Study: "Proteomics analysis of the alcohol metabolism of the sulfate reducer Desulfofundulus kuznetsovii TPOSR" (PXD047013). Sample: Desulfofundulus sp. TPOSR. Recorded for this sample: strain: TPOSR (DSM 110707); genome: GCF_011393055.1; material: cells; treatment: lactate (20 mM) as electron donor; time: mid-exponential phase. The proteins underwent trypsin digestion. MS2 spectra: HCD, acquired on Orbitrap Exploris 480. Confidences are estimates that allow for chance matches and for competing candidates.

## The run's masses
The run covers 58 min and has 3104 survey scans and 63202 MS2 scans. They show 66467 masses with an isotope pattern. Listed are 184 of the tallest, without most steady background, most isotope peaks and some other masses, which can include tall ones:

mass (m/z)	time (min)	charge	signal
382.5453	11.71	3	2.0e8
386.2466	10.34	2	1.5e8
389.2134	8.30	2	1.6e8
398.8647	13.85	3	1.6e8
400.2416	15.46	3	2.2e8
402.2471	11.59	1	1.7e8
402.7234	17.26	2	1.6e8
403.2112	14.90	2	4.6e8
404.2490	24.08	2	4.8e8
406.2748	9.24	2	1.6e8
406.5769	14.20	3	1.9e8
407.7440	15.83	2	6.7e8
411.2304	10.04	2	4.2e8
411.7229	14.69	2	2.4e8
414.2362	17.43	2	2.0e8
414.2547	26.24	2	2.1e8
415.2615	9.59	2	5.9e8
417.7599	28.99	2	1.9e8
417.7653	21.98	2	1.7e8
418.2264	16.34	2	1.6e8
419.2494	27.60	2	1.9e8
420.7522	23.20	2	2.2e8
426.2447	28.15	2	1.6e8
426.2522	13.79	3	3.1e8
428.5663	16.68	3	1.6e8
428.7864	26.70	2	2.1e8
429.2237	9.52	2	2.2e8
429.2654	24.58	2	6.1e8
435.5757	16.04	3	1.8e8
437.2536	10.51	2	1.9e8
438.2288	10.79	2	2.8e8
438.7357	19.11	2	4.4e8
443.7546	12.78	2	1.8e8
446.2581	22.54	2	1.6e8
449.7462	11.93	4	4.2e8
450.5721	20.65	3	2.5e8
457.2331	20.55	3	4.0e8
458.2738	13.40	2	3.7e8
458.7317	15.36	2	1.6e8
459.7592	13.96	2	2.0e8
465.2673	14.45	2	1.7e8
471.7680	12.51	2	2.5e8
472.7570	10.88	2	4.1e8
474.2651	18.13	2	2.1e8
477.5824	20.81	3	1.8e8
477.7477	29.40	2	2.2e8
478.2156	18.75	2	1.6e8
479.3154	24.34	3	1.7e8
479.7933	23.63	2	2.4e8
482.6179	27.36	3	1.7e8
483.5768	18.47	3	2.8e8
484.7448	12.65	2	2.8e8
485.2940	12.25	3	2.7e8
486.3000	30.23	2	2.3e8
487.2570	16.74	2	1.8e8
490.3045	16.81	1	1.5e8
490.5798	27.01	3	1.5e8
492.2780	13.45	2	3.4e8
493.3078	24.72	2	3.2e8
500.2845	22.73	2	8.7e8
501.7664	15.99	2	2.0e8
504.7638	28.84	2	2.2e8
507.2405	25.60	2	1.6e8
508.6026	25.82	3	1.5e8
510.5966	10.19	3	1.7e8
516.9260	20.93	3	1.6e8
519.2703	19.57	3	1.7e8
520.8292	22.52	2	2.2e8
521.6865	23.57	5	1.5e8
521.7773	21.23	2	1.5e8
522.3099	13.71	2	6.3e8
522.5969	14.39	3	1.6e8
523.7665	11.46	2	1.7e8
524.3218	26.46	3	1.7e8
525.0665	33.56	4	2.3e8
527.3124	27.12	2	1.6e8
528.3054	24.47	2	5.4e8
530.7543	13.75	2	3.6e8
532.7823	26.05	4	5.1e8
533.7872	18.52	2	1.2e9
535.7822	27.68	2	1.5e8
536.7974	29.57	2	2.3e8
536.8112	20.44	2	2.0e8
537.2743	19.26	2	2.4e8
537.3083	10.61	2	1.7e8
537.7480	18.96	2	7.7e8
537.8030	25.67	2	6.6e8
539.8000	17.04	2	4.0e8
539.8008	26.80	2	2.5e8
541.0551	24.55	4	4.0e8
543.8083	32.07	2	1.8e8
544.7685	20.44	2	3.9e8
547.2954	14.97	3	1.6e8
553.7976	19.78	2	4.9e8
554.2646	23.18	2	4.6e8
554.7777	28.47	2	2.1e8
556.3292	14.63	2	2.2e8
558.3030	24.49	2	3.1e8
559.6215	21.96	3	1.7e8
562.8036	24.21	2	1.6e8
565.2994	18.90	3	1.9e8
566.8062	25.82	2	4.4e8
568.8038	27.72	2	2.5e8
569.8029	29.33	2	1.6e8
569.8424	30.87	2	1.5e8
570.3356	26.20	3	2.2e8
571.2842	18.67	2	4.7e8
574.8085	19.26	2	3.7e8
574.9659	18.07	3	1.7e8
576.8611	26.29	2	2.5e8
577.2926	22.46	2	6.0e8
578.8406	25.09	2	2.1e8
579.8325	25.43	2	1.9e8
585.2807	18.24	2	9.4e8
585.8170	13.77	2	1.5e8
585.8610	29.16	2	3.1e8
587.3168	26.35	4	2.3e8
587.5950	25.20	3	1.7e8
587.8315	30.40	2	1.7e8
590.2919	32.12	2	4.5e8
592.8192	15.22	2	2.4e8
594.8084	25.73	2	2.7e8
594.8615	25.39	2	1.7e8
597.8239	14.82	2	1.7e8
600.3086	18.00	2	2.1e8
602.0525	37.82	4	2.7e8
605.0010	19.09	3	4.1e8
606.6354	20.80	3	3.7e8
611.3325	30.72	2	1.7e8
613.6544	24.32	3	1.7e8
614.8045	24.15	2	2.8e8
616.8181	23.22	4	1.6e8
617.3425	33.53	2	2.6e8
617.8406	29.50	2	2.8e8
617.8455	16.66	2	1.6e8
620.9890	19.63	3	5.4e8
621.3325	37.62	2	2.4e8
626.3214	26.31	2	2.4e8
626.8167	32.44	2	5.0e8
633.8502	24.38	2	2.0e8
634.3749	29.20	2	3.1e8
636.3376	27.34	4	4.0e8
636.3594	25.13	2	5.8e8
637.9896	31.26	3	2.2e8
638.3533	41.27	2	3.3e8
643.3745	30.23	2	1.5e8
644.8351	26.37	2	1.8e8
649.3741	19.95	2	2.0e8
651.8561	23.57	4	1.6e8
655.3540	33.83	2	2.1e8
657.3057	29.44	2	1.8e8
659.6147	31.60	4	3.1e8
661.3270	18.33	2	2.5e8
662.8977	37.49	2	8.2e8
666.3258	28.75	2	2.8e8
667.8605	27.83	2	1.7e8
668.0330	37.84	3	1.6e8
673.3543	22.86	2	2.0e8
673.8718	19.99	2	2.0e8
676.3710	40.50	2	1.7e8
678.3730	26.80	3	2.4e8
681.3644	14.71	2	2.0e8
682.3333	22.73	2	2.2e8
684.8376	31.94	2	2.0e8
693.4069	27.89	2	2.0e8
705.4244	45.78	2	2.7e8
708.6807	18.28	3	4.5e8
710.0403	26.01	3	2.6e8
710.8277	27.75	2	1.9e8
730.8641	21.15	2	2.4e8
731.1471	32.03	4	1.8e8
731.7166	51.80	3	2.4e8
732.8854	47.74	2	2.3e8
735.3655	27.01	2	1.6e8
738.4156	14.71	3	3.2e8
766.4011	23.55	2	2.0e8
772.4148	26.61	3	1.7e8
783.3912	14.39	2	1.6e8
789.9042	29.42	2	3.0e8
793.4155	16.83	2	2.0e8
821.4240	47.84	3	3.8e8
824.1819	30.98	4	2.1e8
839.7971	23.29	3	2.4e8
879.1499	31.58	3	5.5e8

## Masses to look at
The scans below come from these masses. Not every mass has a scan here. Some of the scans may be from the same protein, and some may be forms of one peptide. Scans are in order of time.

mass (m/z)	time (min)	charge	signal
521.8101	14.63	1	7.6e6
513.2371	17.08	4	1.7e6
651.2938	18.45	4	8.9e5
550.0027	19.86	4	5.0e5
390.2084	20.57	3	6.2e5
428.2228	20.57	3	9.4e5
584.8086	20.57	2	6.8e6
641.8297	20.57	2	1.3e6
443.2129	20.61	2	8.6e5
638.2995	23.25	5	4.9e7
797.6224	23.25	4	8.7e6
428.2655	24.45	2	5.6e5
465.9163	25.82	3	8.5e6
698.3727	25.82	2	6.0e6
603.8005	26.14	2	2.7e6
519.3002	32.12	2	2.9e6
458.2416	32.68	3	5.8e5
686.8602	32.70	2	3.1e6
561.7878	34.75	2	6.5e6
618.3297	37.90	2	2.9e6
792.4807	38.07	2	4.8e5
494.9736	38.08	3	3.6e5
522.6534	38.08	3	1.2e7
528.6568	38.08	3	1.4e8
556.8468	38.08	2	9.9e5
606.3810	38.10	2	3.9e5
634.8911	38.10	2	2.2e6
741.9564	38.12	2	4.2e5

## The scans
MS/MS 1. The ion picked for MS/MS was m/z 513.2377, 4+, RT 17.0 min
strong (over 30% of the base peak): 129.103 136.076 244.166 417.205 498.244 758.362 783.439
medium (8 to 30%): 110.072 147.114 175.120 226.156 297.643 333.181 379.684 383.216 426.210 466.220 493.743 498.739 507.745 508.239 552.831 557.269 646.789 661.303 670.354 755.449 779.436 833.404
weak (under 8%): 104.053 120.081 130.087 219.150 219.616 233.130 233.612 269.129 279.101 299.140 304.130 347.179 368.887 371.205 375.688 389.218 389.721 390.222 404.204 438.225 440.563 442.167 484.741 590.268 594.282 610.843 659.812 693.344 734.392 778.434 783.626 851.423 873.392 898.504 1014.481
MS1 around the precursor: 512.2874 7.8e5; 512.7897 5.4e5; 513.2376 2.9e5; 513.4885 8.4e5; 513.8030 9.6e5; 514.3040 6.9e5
Fragment ions: 175.120: y_1, 383.216: y_3, 498.244: y_4, 661.303: y_5, 758.362: y_6, 379.684: y_6++, 873.392: y_7, 466.220: b_4, 233.612: b_4++, 269.129: b_5++, 594.282: b_6, 297.643: b_6++, 693.344: b_7, 347.179: b_7++, 375.688: b_8++, 851.423: b_9, 426.210: b_9++, 1014.481: b_10, 507.745: b_10++, 646.789: b_12++, 833.404: b_9-H2O, 417.205: b_9-H2O++, 498.739: b_10-H2O++, 438.225: a_4, 279.101: int(YD), 110.072: immonium H, 136.076: immonium Y
First choice: GRDHAGVGTYYDPYDAHR (very strong)
Source protein: sulfate adenylyltransferase (SAMN02745219_03055, A0A1M6L4S9, Desulfofundulus thermosubterraneus)

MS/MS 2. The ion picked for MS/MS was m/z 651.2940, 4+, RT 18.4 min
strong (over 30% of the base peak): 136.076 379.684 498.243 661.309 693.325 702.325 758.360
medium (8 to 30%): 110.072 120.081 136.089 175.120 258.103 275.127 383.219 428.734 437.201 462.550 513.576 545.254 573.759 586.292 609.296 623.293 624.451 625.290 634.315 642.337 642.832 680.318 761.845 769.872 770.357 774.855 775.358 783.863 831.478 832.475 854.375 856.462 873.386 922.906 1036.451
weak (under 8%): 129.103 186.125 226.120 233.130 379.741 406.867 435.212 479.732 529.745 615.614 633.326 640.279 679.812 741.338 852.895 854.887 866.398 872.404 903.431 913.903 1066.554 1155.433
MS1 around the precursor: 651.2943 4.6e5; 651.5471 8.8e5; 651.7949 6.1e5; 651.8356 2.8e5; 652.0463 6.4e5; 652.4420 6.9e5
Relative to scan 1, the neutral mass is about 552.23 Da heavier. Shared peaks include that scan's y_1, y_3, y_4, y_5, y_6, y_6++ and y_7. Shifted by that mass, divided by the ion's charge: that scan's b_5++ to 545.254 (b_9++ here), b_6++ to 573.759 (b_10++ here), b_7++ to 623.293 (b_11++ here), b_9++ to 702.325 (b_13++ here), b_10++ to 783.863 (b_14++ here).
Fragment ions: 175.120: y_1, 383.219: y_3, 498.243: y_4, 661.309: y_5, 758.360: y_6, 379.684: y_6++, 873.386: y_7, 437.201: y_7++, 1036.451: y_8, 275.127: b_2, 545.254: b_9++, 573.759: b_10++, 623.293: b_11++, 702.325: b_13++, 783.863: b_14++, 922.906: b_16++, 615.614: b_16+++, 741.338: y_6-NH3, 852.895: y_15-NH3++, 693.325: b_13-H2O++, 774.855: b_14-H2O++, 775.358: b_14-NH3++, 913.903: b_16-H2O++, 110.072: immonium H, 120.081: immonium F, 136.076: immonium Y
First choice: HHMFGRDHAGVGTYYDPYDAHR (very strong)
Source protein: sulfate adenylyltransferase (SAMN02745219_03055, A0A1M6L4S9, Desulfofundulus thermosubterraneus)

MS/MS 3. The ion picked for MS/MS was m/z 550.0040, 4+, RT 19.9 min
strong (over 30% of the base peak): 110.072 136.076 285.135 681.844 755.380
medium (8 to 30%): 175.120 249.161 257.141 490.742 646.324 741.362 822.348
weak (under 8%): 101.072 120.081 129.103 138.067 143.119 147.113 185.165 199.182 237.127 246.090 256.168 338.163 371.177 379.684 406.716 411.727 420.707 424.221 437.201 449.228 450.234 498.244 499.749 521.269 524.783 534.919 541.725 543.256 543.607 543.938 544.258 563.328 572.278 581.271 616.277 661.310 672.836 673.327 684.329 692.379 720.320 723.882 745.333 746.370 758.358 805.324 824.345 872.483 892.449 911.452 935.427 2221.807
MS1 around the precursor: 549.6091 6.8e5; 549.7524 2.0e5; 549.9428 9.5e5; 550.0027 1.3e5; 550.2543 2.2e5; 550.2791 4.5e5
Compared with scan 1, this peptide measures about 147.07 Da heavier. Shared peaks include scan 1's y_1, y_4, y_5, y_6 and y_6++. Shifted by that mass, divided by the ion's charge: scan 1's b_6++ to 371.177 (b_7++ here), b_7++ to 420.707 (b_8++ here), b_8++ to 449.228 (b_9++ here), b_9++ to 499.749 (b_10++ here), b_10++ to 581.271 (b_11++ here).
Fragment ions: 175.120: y_1, 498.244: y_4, 661.310: y_5, 758.358: y_6, 379.684: y_6++, 437.201: y_7++, 684.329: b_6, 371.177: b_7++, 420.707: b_8++, 449.228: b_9++, 499.749: b_10++, 581.271: b_11++, 720.320: b_13++, 490.742: b_10-H2O++, 572.278: b_11-H2O++, 110.072: immonium H, 120.081: immonium F, 136.076: immonium Y
First choice: FGRDHAGVGTYYDPYDAHR (very strong)
Source protein: sulfate adenylyltransferase (SAMN02745219_03055, A0A1M6L4S9, Desulfofundulus thermosubterraneus)

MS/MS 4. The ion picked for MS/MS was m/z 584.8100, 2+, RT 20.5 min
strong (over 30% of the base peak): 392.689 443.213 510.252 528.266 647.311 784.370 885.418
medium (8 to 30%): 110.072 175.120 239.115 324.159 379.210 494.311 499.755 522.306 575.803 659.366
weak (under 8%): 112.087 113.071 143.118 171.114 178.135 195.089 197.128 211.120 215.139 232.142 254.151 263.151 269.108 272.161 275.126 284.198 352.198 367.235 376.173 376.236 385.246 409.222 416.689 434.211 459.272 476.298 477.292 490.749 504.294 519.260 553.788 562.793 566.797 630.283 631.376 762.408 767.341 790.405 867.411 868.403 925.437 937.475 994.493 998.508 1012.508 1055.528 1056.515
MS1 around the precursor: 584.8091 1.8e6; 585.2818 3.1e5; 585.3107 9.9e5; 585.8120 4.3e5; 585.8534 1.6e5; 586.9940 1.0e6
Fragment ions: 175.120: y_1, 232.142: y_2, 379.210: y_3, 510.252: y_4, 647.311: y_5, 324.159: y_5++, 784.370: y_6, 392.689: y_6++, 885.418: y_7, 443.213: y_7++, 998.508: y_8, 499.755: y_8++, 1055.528: y_9, 528.266: y_9++, 171.114: b_2, 284.198: b_3, 385.246: b_4, 522.306: b_5, 659.366: b_6, 790.405: b_7, 937.475: b_8, 994.493: b_9, 630.283: y_5-NH3, 767.341: y_6-NH3, 867.411: y_7-H2O, 434.211: y_7-H2O++, 490.749: y_8-H2O++, 519.260: y_9-H2O++, 367.235: b_4-H2O, 504.294: b_5-H2O, 143.118: a_2, 494.311: a_5, 762.408: a_7, 575.803: precursor-H2O++, 197.128: int(LT-H2O), 211.120: int(TH-CO), 215.139: int(LT), 239.115: int(TH), 254.151: int(GLT-H2O), 269.108: int(HM), 272.161: int(GLT), 275.126: int(HH), 352.198: int(LTH), 376.173: int(THH), 409.222: int(GLTH), 110.072: immonium H, 112.087: immonium R-NH3
First choice: LGLTHHMFGR (very strong)
Source protein: sulfate adenylyltransferase (SAMN02745219_03055, A0A1M6L4S9, Desulfofundulus thermosubterraneus)

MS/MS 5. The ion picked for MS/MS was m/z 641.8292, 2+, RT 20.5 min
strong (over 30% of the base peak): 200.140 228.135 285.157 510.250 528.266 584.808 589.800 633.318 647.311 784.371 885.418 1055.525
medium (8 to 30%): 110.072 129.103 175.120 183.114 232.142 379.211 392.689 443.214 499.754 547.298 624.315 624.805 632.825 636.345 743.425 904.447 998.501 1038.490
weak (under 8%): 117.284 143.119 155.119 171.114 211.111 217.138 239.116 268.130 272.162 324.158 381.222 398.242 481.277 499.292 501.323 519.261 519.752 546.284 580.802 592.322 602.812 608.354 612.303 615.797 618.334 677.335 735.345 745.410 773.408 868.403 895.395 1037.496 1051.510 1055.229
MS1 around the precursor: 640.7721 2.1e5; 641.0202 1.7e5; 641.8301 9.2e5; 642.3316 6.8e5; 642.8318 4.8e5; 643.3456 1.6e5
Against scan 4, this peptide measures about 114.04 Da heavier. The two peak together, so the shorter may have broken off the longer in the ion source. The peaks in common include scan 4's y_6, y_6++, y_7, y_7++, y_8, y_8++, y_9 and y_9++. Shifted by that mass: scan 4's b_2 to 285.157 (b_3 here), b_3 to 398.242 (b_4 here), b_4 to 499.292 (b_5 here), b_5 to 636.345 (b_6 here), b_6 to 773.408 (b_7 here).
Fragment ions: 175.120: y_1, 232.142: y_2, 379.211: y_3, 510.250: y_4, 647.311: y_5, 324.158: y_5++, 784.371: y_6, 392.689: y_6++, 885.418: y_7, 443.214: y_7++, 998.501: y_8, 499.754: y_8++, 1055.525: y_9, 528.266: y_9++, 584.808: y_10++, 228.135: b_2, 285.157: b_3, 398.242: b_4, 499.292: b_5, 636.345: b_6, 773.408: b_7, 904.447: b_8, 1051.510: b_9, 1038.490: y_9-NH3, 519.261: y_9-H2O++, 519.752: y_9-NH3++, 211.111: b_2-NH3, 268.130: b_3-NH3, 481.277: b_5-H2O, 618.334: b_6-H2O, 200.140: a_2, 608.354: a_6, 745.410: a_7, 632.825: precursor-H2O++, 633.318: precursor-NH3++, 143.119: int(LG-CO), 171.114: int(LG), 239.116: int(TH), 272.162: int(GLT), 110.072: immonium H
First choice: NLGLTHHMFGR (very strong)
Source protein: sulfate adenylyltransferase (SAMN02745219_03055, A0A1M6L4S9, Desulfofundulus thermosubterraneus)

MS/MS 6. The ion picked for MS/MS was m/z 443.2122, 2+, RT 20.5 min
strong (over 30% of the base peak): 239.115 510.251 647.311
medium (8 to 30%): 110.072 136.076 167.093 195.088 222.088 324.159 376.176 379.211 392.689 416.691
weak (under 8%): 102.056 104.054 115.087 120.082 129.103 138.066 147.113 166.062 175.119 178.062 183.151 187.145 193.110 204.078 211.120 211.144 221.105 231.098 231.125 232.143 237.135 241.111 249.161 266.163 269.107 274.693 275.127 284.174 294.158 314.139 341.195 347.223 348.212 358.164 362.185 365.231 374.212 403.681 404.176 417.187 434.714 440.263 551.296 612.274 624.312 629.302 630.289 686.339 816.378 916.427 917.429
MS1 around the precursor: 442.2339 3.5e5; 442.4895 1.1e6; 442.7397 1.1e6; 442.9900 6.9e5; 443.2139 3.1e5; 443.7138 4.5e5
Compared with scan 4, this peptide measures about 283.20 Da lighter. Shared peaks include that scan's y_1, y_2, y_3, y_4, y_5, y_5++ and y_6++. Shifted by that mass: that scan's b_5 to 239.115 (b_2 here), b_6 to 376.176 (b_3 here).
Fragment ions: 175.119: y_1, 232.143: y_2, 379.211: y_3, 510.251: y_4, 647.311: y_5, 324.159: y_5++, 392.689: y_6++, 239.115: b_2, 376.176: b_3, 362.185: y_3-NH3, 630.289: y_5-NH3, 221.105: b_2-H2O, 358.164: b_3-H2O, 211.120: a_2, 241.111: int(HM-CO), 269.107: int(HM), 275.127: int(HH), 104.054: immonium M, 110.072: immonium H, 120.082: immonium F
First choice: THHMFGR (very strong)
Source protein: sulfate adenylyltransferase (SAMN02745219_03055, A0A1M6L4S9, Desulfofundulus thermosubterraneus)

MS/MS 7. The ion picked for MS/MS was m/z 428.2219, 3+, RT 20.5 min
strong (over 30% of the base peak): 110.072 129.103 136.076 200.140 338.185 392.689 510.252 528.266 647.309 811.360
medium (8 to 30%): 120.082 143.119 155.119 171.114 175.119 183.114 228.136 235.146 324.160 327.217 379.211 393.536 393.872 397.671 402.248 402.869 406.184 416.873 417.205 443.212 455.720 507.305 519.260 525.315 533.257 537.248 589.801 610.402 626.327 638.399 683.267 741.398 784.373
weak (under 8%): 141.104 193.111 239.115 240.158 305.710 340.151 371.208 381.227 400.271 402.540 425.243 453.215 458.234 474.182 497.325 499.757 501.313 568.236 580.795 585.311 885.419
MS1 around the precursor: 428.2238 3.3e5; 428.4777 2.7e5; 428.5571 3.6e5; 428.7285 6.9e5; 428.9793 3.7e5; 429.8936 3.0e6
The same neutral mass as scan 5, at another charge and at about the same time. Recurring here: scan 5's y_5, y_5++, y_6, y_6++, y_7, y_7++, y_8++ and y_9++.
Fragment ions: 175.119: y_1, 379.211: y_3, 510.252: y_4, 647.309: y_5, 324.160: y_5++, 784.373: y_6, 392.689: y_6++, 885.419: y_7, 443.212: y_7++, 499.757: y_8++, 528.266: y_9++, 228.136: b_2, 519.260: y_9-H2O++, 200.140: a_2, 143.119: int(LG-CO), 171.114: int(LG), 239.115: int(TH), 110.072: immonium H, 120.082: immonium F
First choice: NLGLTHHMFGR (very strong)
Source protein: sulfate adenylyltransferase (SAMN02745219_03055, A0A1M6L4S9, Desulfofundulus thermosubterraneus)

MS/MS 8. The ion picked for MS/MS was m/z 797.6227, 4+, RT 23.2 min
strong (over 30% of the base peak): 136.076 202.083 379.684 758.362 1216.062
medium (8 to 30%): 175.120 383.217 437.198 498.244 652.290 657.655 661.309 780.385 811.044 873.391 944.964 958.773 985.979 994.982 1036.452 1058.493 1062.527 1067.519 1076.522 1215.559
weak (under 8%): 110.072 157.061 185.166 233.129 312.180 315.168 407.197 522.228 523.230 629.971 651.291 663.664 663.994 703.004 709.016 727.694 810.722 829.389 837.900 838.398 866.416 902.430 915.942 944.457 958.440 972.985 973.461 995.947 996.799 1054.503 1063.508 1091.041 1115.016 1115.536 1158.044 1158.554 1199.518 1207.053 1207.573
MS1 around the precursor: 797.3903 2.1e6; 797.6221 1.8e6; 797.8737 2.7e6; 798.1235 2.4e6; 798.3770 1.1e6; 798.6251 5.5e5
Against scan 2, this peptide measures about 585.31 Da heavier. The peaks in common include that scan's y_3, y_4, y_5, y_6, y_6++, y_7, y_7++ and y_8. Shifted by that mass, divided by the ion's charge: that scan's b_9++ to 837.900 (b_15++ here), b_10++ to 866.416 (b_16++ here), b_11++ to 915.942 (b_17++ here), b_13++ to 994.982 (b_19++ here), b_14++ to 1076.522 (b_20++ here).
Fragment ions: 175.120: y_1, 312.180: y_2, 383.217: y_3, 498.244: y_4, 661.309: y_5, 758.362: y_6, 379.684: y_6++, 873.391: y_7, 437.198: y_7++, 1036.452: y_8, 1199.518: y_9, 958.440: y_25+++, 202.083: b_2, 315.168: b_3, 837.900: b_15++, 866.416: b_16++, 915.942: b_17++, 944.457: b_18++, 629.971: b_18+++, 994.982: b_19++, 663.664: b_19+++, 1076.522: b_20++, 1158.044: b_21++, 1215.559: b_22++, 829.389: b_15-NH3++, 985.979: b_19-H2O++, 1067.519: b_20-H2O++, 1207.053: b_22-NH3++, 110.072: immonium H, 136.076: immonium Y, 663.994: b_19+++ iso1, 838.398: b_15++ iso1, 944.964: b_18++ iso1, 958.773: y_25+++ iso1, 1158.554: b_21++ iso1, 1216.062: b_22++ iso1
First choice: SNLGLTHHMFGRDHAGVGTYYDPYDAHR (very strong)
Source protein: sulfate adenylyltransferase (SAMN02745219_03055, A0A1M6L4S9, Desulfofundulus thermosubterraneus)

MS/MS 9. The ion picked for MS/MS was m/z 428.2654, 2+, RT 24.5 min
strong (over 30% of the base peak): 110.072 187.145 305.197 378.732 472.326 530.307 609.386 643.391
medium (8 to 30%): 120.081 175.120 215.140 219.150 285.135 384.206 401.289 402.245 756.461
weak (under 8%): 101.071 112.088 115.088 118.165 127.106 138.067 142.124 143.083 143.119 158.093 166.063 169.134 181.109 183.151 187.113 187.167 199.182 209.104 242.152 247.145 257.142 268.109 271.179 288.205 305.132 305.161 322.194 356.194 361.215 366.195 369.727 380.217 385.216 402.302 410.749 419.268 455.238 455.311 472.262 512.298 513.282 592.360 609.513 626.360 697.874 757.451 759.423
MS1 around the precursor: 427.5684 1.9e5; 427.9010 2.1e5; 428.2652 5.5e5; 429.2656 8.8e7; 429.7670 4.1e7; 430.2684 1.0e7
Fragment ions: 175.120: y_1, 288.205: y_2, 401.289: y_3, 472.326: y_4, 609.386: y_5, 305.197: y_5++, 756.461: y_6, 378.732: y_6++, 247.145: b_2, 384.206: b_3, 455.238: b_4, 158.093: y_1-NH3, 271.179: y_2-NH3, 592.360: y_5-NH3, 366.195: b_3-H2O, 219.150: a_2, 181.109: int(HA-CO), 209.104: int(HA), 257.142: int(FH-CO), 285.135: int(FH), 110.072: immonium H, 112.088: immonium R-NH3, 120.081: immonium F
First choice: VFHAILR (very strong)
Source protein: sulfate adenylyltransferase (SAMN02745219_03055, A0A1M6L4S9, Desulfofundulus thermosubterraneus)

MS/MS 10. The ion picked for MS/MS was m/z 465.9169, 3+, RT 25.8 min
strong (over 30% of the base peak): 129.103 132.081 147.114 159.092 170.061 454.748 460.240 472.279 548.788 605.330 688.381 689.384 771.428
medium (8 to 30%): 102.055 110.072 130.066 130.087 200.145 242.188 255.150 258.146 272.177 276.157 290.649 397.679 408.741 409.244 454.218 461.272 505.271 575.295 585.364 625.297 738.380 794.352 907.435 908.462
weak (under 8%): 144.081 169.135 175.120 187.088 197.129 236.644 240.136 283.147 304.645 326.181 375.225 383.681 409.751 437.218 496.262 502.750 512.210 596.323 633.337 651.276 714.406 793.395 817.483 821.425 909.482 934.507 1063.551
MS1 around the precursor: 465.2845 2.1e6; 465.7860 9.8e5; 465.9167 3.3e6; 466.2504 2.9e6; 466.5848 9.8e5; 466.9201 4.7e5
Fragment ions: 147.114: y_1, 276.157: y_2, 375.225: y_3, 472.279: y_4, 236.644: y_4++, 585.364: y_5, 714.406: y_6, 771.428: y_7, 454.748: y_8++, 505.271: y_9++, 548.788: y_10++, 605.330: y_11++, 129.103: y_1-H2O, 130.087: y_1-NH3, 258.146: y_2-H2O, 496.262: y_9-H2O++, 596.323: y_11-H2O++, 272.177: a_2, 460.240: precursor-NH3+++, 169.135: int(PV-CO), 197.129: int(PV), 437.218: int(HGEL), 102.055: immonium E, 110.072: immonium H, 159.092: immonium W
First choice: WLSTHGELPVEK (very strong)
Source protein: sulfate adenylyltransferase (SAMN02745219_03055, A0A1M6L4S9, Desulfofundulus thermosubterraneus)

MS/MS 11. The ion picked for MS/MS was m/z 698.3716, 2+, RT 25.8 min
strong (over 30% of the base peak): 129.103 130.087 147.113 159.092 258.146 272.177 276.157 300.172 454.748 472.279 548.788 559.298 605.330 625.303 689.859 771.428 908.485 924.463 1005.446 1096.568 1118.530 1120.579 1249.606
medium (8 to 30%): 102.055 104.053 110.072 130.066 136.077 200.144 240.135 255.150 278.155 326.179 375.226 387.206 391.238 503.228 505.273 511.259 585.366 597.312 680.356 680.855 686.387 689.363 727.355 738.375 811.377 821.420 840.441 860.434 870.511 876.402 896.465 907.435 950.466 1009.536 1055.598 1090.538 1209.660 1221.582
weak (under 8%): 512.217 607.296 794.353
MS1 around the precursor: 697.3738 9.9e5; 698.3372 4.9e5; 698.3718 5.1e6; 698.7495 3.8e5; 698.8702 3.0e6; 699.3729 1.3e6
The same neutral mass as scan 10, at another charge and at about the same time. The peaks in common include that scan's y_3, y_4, y_5, y_7, y_8++, y_9++, y_10++ and y_11++.
Fragment ions: 147.113: y_1, 276.157: y_2, 375.226: y_3, 472.279: y_4, 585.366: y_5, 771.428: y_7, 908.485: y_8, 454.748: y_8++, 1009.536: y_9, 505.273: y_9++, 1096.568: y_10, 548.788: y_10++, 1209.660: y_11, 605.330: y_11++, 300.172: b_2, 387.206: b_3, 811.377: b_7, 924.463: b_8, 511.259: b_9++, 1120.579: b_10, 129.103: y_1-H2O, 130.087: y_1-NH3, 258.146: y_2-H2O, 607.296: b_5-H2O, 272.177: a_2, 896.465: a_8, 689.363: precursor-H2O++, 689.859: precursor-NH3++, 102.055: immonium E, 110.072: immonium H, 159.092: immonium W
First choice: WLSTHGELPVEK (very strong)
Source protein: sulfate adenylyltransferase (SAMN02745219_03055, A0A1M6L4S9, Desulfofundulus thermosubterraneus)

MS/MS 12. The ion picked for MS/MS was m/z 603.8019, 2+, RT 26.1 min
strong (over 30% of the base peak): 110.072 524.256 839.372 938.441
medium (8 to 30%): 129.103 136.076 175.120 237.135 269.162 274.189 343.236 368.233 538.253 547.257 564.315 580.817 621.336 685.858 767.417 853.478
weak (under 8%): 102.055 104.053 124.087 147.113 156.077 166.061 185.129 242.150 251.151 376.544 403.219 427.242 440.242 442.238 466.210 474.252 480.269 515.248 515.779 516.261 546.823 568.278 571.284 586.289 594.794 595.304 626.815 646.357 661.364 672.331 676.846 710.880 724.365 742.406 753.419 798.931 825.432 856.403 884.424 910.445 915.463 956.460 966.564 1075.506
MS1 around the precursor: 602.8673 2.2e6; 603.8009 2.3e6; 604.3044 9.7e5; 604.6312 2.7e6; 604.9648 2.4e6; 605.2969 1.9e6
Fragment ions: 269.162: y_2, 368.233: y_3, 915.463: y_7, 568.278: y_9++, 595.304: b_5, 839.372: b_7, 938.441: b_8, 1075.506: b_9, 538.253: b_9++, 251.151: y_2-H2O, 910.445: a_8, 594.794: precursor-H2O++, 237.135: int(VH), 102.055: immonium E, 110.072: immonium H, 136.076: immonium Y
First choice: AGYFREDVHL (very strong)
Source protein: sulfate adenylyltransferase (SAMN02745219_03055, A0A1M6L4S9, Desulfofundulus thermosubterraneus)

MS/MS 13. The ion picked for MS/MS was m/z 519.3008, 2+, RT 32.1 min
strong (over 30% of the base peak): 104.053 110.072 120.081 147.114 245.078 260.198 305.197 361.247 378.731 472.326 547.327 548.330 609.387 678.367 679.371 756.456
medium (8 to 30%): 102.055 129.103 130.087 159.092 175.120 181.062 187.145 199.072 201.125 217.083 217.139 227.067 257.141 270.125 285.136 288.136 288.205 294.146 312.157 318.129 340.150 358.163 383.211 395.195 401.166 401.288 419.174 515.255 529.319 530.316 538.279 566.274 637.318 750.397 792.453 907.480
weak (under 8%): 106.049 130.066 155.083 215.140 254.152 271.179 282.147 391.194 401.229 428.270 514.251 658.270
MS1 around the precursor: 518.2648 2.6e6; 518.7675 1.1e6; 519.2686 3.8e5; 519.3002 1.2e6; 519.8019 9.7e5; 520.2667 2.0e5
Relative to scan 9, the neutral mass is about 182.07 Da heavier. Recurring here: that scan's y_1, y_2, y_3, y_4, y_5, y_5++, y_6 and y_6++. Shifted by that mass: scan 9's b_3 to 566.274 (b_5 here), b_4 to 637.318 (b_6 here).
Fragment ions: 175.120: y_1, 288.205: y_2, 401.288: y_3, 472.326: y_4, 609.387: y_5, 305.197: y_5++, 756.456: y_6, 378.731: y_6++, 428.270: y_7++, 282.147: b_3, 566.274: b_5, 637.318: b_6, 750.397: b_7, 271.179: y_2-NH3, 155.083: a_2, 254.152: a_3, 538.279: a_5, 102.055: immonium E, 110.072: immonium H, 120.081: immonium F
First choice: (-18.01)-EAVFHAILR (moderate)
Source protein: sulfate adenylyltransferase (SAMN02745219_03055, A0A1M6L4S9, Desulfofundulus thermosubterraneus), if the peptide is right

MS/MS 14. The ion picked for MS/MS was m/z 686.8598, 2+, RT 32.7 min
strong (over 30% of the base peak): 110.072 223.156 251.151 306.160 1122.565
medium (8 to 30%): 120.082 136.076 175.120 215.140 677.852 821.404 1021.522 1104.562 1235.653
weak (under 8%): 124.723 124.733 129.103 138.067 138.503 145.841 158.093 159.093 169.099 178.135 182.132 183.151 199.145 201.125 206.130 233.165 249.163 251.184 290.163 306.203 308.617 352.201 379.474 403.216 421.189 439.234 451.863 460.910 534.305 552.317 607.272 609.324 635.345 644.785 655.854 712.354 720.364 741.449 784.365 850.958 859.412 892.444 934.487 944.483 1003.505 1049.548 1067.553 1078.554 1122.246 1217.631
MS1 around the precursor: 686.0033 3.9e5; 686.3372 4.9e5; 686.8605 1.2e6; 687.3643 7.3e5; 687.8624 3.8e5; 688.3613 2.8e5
Fragment ions: 175.120: y_1, 306.160: y_2, 421.189: y_3, 607.272: y_4, 821.404: y_6, 934.487: y_7, 1021.522: y_8, 1122.565: y_9, 1235.653: y_10, 251.151: b_2, 352.201: b_3, 439.234: b_4, 552.317: b_5, 1067.553: b_9, 158.093: y_1-NH3, 1003.505: y_8-H2O, 1104.562: y_9-H2O, 1217.631: y_10-H2O, 609.324: y_10-H2O++, 534.305: b_5-H2O, 1049.548: b_9-H2O, 223.156: a_2, 677.852: precursor-H2O++, 201.125: int(SI), 215.140: int(LT), 110.072: immonium H, 159.093: immonium W
First choice: HLTSITLWDMR (very strong)
Source protein: sulfate adenylyltransferase (SAMN02745219_03055, A0A1M6L4S9, Desulfofundulus thermosubterraneus)

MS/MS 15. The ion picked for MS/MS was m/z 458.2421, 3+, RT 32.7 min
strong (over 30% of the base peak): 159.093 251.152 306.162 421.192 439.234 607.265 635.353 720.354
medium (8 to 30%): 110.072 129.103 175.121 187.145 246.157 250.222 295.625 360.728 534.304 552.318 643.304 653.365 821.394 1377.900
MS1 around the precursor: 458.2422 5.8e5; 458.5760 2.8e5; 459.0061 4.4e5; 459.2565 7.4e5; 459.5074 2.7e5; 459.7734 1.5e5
The same neutral mass as scan 14, in a different charge state and at about the same time. Recurring here: that scan's b_2, b_4, b_5, y_1, y_2, y_3, y_4 and y_6.
Fragment ions: 175.121: y_1, 306.162: y_2, 421.192: y_3, 607.265: y_4, 720.354: y_5, 821.394: y_6, 251.152: b_2, 439.234: b_4, 552.318: b_5, 653.365: b_6, 295.625: y_4-NH3++, 534.304: b_5-H2O, 635.353: b_6-H2O, 110.072: immonium H, 159.093: immonium W
First choice: HLTSITLWDMR (very strong)
Source protein: sulfate adenylyltransferase (SAMN02745219_03055, A0A1M6L4S9, Desulfofundulus thermosubterraneus)

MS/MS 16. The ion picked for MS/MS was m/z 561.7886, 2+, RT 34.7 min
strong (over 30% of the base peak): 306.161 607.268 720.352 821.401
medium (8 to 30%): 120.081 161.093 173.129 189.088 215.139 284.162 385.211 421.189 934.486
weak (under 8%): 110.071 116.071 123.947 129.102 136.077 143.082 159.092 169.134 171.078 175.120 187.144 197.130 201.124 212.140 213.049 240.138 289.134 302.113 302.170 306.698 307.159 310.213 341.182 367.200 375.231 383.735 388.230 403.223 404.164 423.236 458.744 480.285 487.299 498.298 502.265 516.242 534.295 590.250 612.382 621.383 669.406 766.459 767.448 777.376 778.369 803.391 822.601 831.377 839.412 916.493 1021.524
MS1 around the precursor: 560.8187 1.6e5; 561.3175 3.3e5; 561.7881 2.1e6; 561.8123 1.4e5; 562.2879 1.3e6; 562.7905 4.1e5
Relative to scan 15, the neutral mass is about 250.14 Da lighter. Recurring here: that scan's y_1, y_2, y_3, y_4, y_5 and y_6. Moved by the same mass: scan 15's b_4 to 189.088 (b_2 here), b_5 to 302.170 (b_3 here), b_6 to 403.223 (b_4 here).
Fragment ions: 175.120: y_1, 306.161: y_2, 421.189: y_3, 607.268: y_4, 720.352: y_5, 821.401: y_6, 934.486: y_7, 1021.524: y_8, 189.088: b_2, 302.170: b_3, 403.223: b_4, 289.134: y_2-NH3, 404.164: y_3-NH3, 803.391: y_6-H2O, 458.744: y_7-H2O++, 171.078: b_2-H2O, 284.162: b_3-H2O, 385.211: b_4-H2O, 498.298: b_5-H2O, 161.093: a_2, 173.129: int(SI-CO), 187.144: int(IT-CO), 197.130: int(IT-H2O), 201.124: int(SI), 215.139: int(IT), 302.113: int(WD), 159.092: immonium W
First choice: TSITLWDMR (very strong)
Source protein: sulfate adenylyltransferase (SAMN02745219_03055, A0A1M6L4S9, Desulfofundulus thermosubterraneus)

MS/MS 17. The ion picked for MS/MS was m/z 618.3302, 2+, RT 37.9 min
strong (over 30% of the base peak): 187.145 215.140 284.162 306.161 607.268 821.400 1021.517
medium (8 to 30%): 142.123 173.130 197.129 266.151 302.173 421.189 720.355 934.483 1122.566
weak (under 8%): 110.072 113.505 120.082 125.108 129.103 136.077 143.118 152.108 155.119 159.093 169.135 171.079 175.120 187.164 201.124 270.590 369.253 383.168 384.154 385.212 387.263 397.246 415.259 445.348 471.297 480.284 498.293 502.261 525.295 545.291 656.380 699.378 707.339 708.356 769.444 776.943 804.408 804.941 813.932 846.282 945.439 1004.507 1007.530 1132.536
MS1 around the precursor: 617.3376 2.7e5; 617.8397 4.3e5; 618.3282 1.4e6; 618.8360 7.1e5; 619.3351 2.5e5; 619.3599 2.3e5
Compared with scan 16, this peptide measures about 113.08 Da heavier. Recurring here: scan 16's y_1, y_2, y_3, y_4, y_5, y_6, y_7 and y_8. Moved by the same mass: scan 16's b_2 to 302.173 (b_3 here), b_3 to 415.259 (b_4 here).
Fragment ions: 175.120: y_1, 306.161: y_2, 421.189: y_3, 607.268: y_4, 720.355: y_5, 821.400: y_6, 934.483: y_7, 1021.517: y_8, 1122.566: y_9, 215.140: b_2, 302.173: b_3, 415.259: b_4, 502.261: y_8-H2O++, 197.129: b_2-H2O, 284.162: b_3-H2O, 397.246: b_4-H2O, 498.293: b_5-H2O, 187.145: a_2, 387.263: a_4, 173.130: int(SI-CO), 201.124: int(SI), 159.093: immonium W
First choice: LTSITLWDMR (very strong)
Source protein: sulfate adenylyltransferase (SAMN02745219_03055, A0A1M6L4S9, Desulfofundulus thermosubterraneus)

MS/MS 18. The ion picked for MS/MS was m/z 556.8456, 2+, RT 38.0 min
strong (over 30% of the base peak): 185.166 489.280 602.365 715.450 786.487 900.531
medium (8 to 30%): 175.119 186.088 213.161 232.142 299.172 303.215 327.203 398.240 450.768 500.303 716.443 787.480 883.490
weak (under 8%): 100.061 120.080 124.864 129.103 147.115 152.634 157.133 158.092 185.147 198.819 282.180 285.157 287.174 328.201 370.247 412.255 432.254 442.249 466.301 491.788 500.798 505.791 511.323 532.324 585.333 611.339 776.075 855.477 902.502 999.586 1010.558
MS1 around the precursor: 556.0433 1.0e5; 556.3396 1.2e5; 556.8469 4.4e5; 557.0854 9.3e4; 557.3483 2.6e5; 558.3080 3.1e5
Fragment ions: 175.119: y_1, 303.215: y_2, 432.254: y_3, 489.280: y_4, 602.365: y_5, 715.450: y_6, 786.487: y_7, 900.531: y_8, 450.768: y_8++, 500.303: y_9++, 213.161: b_2, 327.203: b_3, 398.240: b_4, 511.323: b_5, 158.092: y_1-NH3, 585.333: y_5-NH3, 442.249: y_8-NH3++, 491.788: y_9-NH3++, 185.166: a_2, 370.247: a_4, 186.088: int(NA), 285.157: int(VNA), 299.172: int(NAI), 412.255: int(NAII)
First choice: LVNAIIGEKR (very strong)
Source protein: sulfate adenylyltransferase (SAMN02745219_03055, A0A1M6L4S9, Desulfofundulus thermosubterraneus)

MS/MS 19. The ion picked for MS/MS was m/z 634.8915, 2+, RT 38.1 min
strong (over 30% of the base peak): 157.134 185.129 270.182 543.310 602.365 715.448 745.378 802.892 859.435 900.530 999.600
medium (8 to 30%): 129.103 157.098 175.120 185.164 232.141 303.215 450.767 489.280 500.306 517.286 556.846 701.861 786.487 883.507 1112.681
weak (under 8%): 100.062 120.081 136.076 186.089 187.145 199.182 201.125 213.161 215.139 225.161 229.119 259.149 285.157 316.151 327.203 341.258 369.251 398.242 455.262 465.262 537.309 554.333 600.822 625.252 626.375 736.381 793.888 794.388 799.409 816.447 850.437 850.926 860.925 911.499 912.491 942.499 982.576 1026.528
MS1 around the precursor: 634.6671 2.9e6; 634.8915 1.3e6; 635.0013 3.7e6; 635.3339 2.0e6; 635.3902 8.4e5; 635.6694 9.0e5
Compared with scan 18, the neutral mass is about 156.09 Da heavier. The two peak together, so the shorter may have broken off the longer in the ion source. Shared peaks include that scan's y_2, y_4, y_5, y_6, y_7, y_8, y_8++ and y_9++. Moved by the same mass: scan 18's b_2 to 369.251 (b_4 here), b_4 to 554.333 (b_6 here).
Fragment ions: 175.120: y_1, 303.215: y_2, 489.280: y_4, 602.365: y_5, 715.448: y_6, 786.487: y_7, 900.530: y_8, 450.767: y_8++, 999.600: y_9, 500.306: y_9++, 1112.681: y_10, 556.846: y_10++, 157.098: b_2, 270.182: b_3, 369.251: b_4, 554.333: b_6, 883.507: y_8-NH3, 982.576: y_9-NH3, 537.309: b_6-NH3, 129.103: a_2, 341.258: a_4, 626.375: precursor-NH3++, 157.134: int(AI-CO), 185.129: int(AI), 185.164: int(VL-CO), 186.089: int(NA), 213.161: int(VL), 285.157: int(VNA), 327.203: int(LVN), 398.242: int(LVNA)
First choice: GVLVNAIIGEKR (very strong)
Source protein: sulfate adenylyltransferase (SAMN02745219_03055, A0A1M6L4S9, Desulfofundulus thermosubterraneus)

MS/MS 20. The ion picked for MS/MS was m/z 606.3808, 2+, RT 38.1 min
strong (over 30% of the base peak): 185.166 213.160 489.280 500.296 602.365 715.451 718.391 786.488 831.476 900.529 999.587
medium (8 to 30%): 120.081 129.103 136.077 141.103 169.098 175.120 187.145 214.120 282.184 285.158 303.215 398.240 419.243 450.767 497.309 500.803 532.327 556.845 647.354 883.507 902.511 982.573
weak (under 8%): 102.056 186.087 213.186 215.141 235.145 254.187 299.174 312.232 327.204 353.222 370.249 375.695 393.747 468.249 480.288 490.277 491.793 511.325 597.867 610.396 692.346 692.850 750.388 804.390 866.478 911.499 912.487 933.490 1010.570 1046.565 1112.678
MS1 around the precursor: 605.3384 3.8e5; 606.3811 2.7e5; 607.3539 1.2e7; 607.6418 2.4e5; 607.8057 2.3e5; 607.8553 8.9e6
Relative to scan 19, this peptide measures about 57.02 Da lighter. The two peak together, so the shorter may have broken off the longer in the ion source. Shared peaks include scan 19's y_6, y_7, y_8, y_8++, y_9, y_9++, y_10 and y_10++. Moved by the same mass: scan 19's b_3 to 213.160 (b_2 here), b_4 to 312.232 (b_3 here), b_6 to 497.309 (b_5 here).
Fragment ions: 175.120: y_1, 303.215: y_2, 489.280: y_4, 602.365: y_5, 715.451: y_6, 786.488: y_7, 393.747: y_7++, 900.529: y_8, 450.767: y_8++, 999.587: y_9, 500.296: y_9++, 1112.678: y_10, 556.845: y_10++, 213.160: b_2, 312.232: b_3, 497.309: b_5, 610.396: b_6, 883.507: y_8-NH3, 982.573: y_9-NH3, 491.793: y_9-NH3++, 480.288: b_5-NH3, 185.166: a_2, 597.867: precursor-NH3++, 186.087: int(NA), 214.120: int(VN), 285.158: int(VNA), 299.174: int(NAI), 327.204: int(LVN), 398.240: int(LVNA), 102.056: immonium E
First choice: VLVNAIIGEKR (very strong)
Source protein: sulfate adenylyltransferase (SAMN02745219_03055, A0A1M6L4S9, Desulfofundulus thermosubterraneus)

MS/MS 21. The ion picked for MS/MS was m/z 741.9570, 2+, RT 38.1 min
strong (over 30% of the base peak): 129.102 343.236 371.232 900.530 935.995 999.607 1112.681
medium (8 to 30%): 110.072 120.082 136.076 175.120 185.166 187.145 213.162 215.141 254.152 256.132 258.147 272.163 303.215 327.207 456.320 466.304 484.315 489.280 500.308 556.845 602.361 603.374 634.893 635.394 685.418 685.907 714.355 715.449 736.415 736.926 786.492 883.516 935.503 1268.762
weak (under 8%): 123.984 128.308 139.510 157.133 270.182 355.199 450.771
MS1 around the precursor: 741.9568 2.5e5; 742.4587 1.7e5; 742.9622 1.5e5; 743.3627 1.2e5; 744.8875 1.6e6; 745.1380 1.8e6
Against scan 19, the neutral mass is about 214.13 Da heavier. The two peak together, so the shorter may have broken off the longer in the ion source. The peaks in common include scan 19's y_6, y_7, y_8, y_8++, y_9, y_9++, y_10 and y_10++. Shifted by that mass: scan 19's b_2 to 371.232 (b_4 here), b_3 to 484.315 (b_5 here).
Fragment ions: 175.120: y_1, 303.215: y_2, 489.280: y_4, 602.361: y_5, 715.449: y_6, 786.492: y_7, 900.530: y_8, 450.771: y_8++, 999.607: y_9, 500.308: y_9++, 1112.681: y_10, 556.845: y_10++, 1268.762: y_12, 634.893: y_12++, 685.418: y_13++, 215.141: b_2, 272.163: b_3, 371.232: b_4, 484.315: b_5, 883.516: y_8-NH3, 254.152: b_3-H2O, 466.304: b_5-H2O, 187.145: a_2, 343.236: a_4, 456.320: a_5, 185.166: int(VL-CO), 213.162: int(VL), 258.147: int(EK), 270.182: int(GVL), 327.207: int(LVN), 635.394: y_12++ iso1
First choice: LTGVLVNAIIGEKR (very strong)
Source protein: sulfate adenylyltransferase (SAMN02745219_03055, A0A1M6L4S9, Desulfofundulus thermosubterraneus)

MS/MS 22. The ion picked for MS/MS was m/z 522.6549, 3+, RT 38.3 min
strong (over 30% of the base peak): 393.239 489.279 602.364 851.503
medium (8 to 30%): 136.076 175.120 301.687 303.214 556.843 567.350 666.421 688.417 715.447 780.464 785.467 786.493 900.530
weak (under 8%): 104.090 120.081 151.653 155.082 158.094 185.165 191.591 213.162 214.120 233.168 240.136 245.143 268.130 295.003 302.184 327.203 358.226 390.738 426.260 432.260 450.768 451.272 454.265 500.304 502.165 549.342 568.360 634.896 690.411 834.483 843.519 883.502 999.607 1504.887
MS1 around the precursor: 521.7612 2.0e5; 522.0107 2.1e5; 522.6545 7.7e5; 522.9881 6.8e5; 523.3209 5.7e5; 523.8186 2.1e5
Fragment ions: 175.120: y_1, 303.214: y_2, 432.260: y_3, 489.279: y_4, 245.143: y_4++, 602.364: y_5, 301.687: y_5++, 715.447: y_6, 358.226: y_6++, 786.493: y_7, 900.530: y_8, 450.768: y_8++, 999.607: y_9, 500.304: y_9++, 556.843: y_10++, 634.896: y_12++, 451.272: y_13+++, 454.265: b_5, 567.350: b_6, 666.421: b_7, 780.464: b_8, 851.503: b_9, 158.094: y_1-NH3, 883.502: y_8-NH3, 549.342: b_6-H2O, 834.483: b_9-NH3, 185.165: int(VL-CO), 213.162: int(VL), 214.120: int(VN), 240.136: int(T(-18.01)GV), 327.203: int(LVN)
First choice: TLT(-18.01)GVLVNAIIGEKR (weak); T(-18.01)LTGVLVNAIIGEKR (weak)
Source protein: sulfate adenylyltransferase (SAMN02745219_03055, A0A1M6L4S9, Desulfofundulus thermosubterraneus)

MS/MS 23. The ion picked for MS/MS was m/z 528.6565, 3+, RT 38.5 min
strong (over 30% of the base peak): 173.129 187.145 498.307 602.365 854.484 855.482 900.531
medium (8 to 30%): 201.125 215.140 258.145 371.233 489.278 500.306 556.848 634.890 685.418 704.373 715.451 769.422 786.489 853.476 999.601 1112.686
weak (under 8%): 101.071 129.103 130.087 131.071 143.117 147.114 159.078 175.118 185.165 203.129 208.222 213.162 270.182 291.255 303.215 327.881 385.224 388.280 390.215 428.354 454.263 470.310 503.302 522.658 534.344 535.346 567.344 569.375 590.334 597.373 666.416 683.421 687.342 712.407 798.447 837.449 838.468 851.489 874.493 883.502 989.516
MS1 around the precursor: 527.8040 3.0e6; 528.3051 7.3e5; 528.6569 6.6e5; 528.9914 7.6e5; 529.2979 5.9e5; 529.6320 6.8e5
Compared with scan 21, the neutral mass is about 101.05 Da heavier. The peaks in common include that scan's y_7, y_8, y_9, y_9++, y_10, y_10++, y_12++ and y_13++.
Fragment ions: 175.118: y_1, 303.215: y_2, 489.278: y_4, 602.365: y_5, 715.451: y_6, 786.489: y_7, 900.531: y_8, 999.601: y_9, 500.306: y_9++, 1112.686: y_10, 556.848: y_10++, 634.890: y_12++, 685.418: y_13++, 215.140: b_2, 883.502: y_8-NH3, 597.373: y_11-H2O++, 454.263: b_5-H2O, 567.344: b_6-H2O, 666.416: b_7-H2O, 187.145: a_2, 522.658: precursor-H2O+++, 159.078: int(TG), 185.165: int(VL-CO), 213.162: int(VL), 258.145: int(EK), 270.182: int(GVL), 371.233: int(LTGV)
First choice: TLTGVLVNAIIGEKR (very strong)
Source protein: sulfate adenylyltransferase (SAMN02745219_03055, A0A1M6L4S9, Desulfofundulus thermosubterraneus)
Apparently also in the isolation window: RDILVDGLNSLGWK, charge 3, m/z 529.30; its peaks: 147.114: y_1, 385.224: b_3, 390.215: y_3, 498.307: b_4, 503.302: y_4, 590.334: y_5, 704.373: y_6, 712.407: b_6, 769.422: b_7, 989.516: y_9

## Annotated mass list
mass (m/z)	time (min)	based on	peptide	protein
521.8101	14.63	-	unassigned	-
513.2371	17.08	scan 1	GRDHAGVGTYYDPYDAHR	sulfate adenylyltransferase (A0A1M6L4S9)
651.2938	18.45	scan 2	HHMFGRDHAGVGTYYDPYDAHR	sulfate adenylyltransferase (A0A1M6L4S9)
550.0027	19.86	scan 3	FGRDHAGVGTYYDPYDAHR	sulfate adenylyltransferase (A0A1M6L4S9)
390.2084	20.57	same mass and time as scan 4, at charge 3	LGLTHHMFGR	sulfate adenylyltransferase (A0A1M6L4S9)
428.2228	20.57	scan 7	NLGLTHHMFGR	sulfate adenylyltransferase (A0A1M6L4S9)
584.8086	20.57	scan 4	LGLTHHMFGR	sulfate adenylyltransferase (A0A1M6L4S9)
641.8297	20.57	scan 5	NLGLTHHMFGR	sulfate adenylyltransferase (A0A1M6L4S9)
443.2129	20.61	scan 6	THHMFGR	sulfate adenylyltransferase (A0A1M6L4S9)
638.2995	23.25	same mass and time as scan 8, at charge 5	SNLGLTHHMFGRDHAGVGTYYDPYDAHR	sulfate adenylyltransferase (A0A1M6L4S9)
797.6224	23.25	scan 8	SNLGLTHHMFGRDHAGVGTYYDPYDAHR	sulfate adenylyltransferase (A0A1M6L4S9)
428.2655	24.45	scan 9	VFHAILR	sulfate adenylyltransferase (A0A1M6L4S9)
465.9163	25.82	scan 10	WLSTHGELPVEK	sulfate adenylyltransferase (A0A1M6L4S9)
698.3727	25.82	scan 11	WLSTHGELPVEK	sulfate adenylyltransferase (A0A1M6L4S9)
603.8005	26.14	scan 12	AGYFREDVHL	sulfate adenylyltransferase (A0A1M6L4S9)
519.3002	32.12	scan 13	(-18.01)-EAVFHAILR (uncertain)	sulfate adenylyltransferase (A0A1M6L4S9), if the peptide is right
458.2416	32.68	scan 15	HLTSITLWDMR	sulfate adenylyltransferase (A0A1M6L4S9)
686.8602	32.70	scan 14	HLTSITLWDMR	sulfate adenylyltransferase (A0A1M6L4S9)
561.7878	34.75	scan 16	TSITLWDMR	sulfate adenylyltransferase (A0A1M6L4S9)
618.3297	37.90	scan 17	LTSITLWDMR	sulfate adenylyltransferase (A0A1M6L4S9)
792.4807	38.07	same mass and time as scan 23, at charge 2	TLTGVLVNAIIGEKR	sulfate adenylyltransferase (A0A1M6L4S9)
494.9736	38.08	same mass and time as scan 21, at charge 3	LTGVLVNAIIGEKR	sulfate adenylyltransferase (A0A1M6L4S9)
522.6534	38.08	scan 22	TLT(-18.01)GVLVNAIIGEKR (site uncertain)	sulfate adenylyltransferase (A0A1M6L4S9)
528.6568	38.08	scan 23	TLTGVLVNAIIGEKR	sulfate adenylyltransferase (A0A1M6L4S9)
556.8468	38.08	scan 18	LVNAIIGEKR	sulfate adenylyltransferase (A0A1M6L4S9)
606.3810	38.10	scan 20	VLVNAIIGEKR	sulfate adenylyltransferase (A0A1M6L4S9)
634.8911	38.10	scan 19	GVLVNAIIGEKR	sulfate adenylyltransferase (A0A1M6L4S9)
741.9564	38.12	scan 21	LTGVLVNAIIGEKR	sulfate adenylyltransferase (A0A1M6L4S9)

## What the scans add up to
- Scans 1, 2, 3, 4, 5, 6, 7, 8, 9, 10, 11, 12, 14, 15, 16, 17, 18, 19, 20, 21, 22 and 23: 18 peptides of sulfate adenylyltransferase (SAMN02745219_03055, A0A1M6L4S9, Desulfofundulus thermosubterraneus). These scans cover residues 210-236, 255-273 and 281-315 of its 420 residues. Scan 13 may belong here too.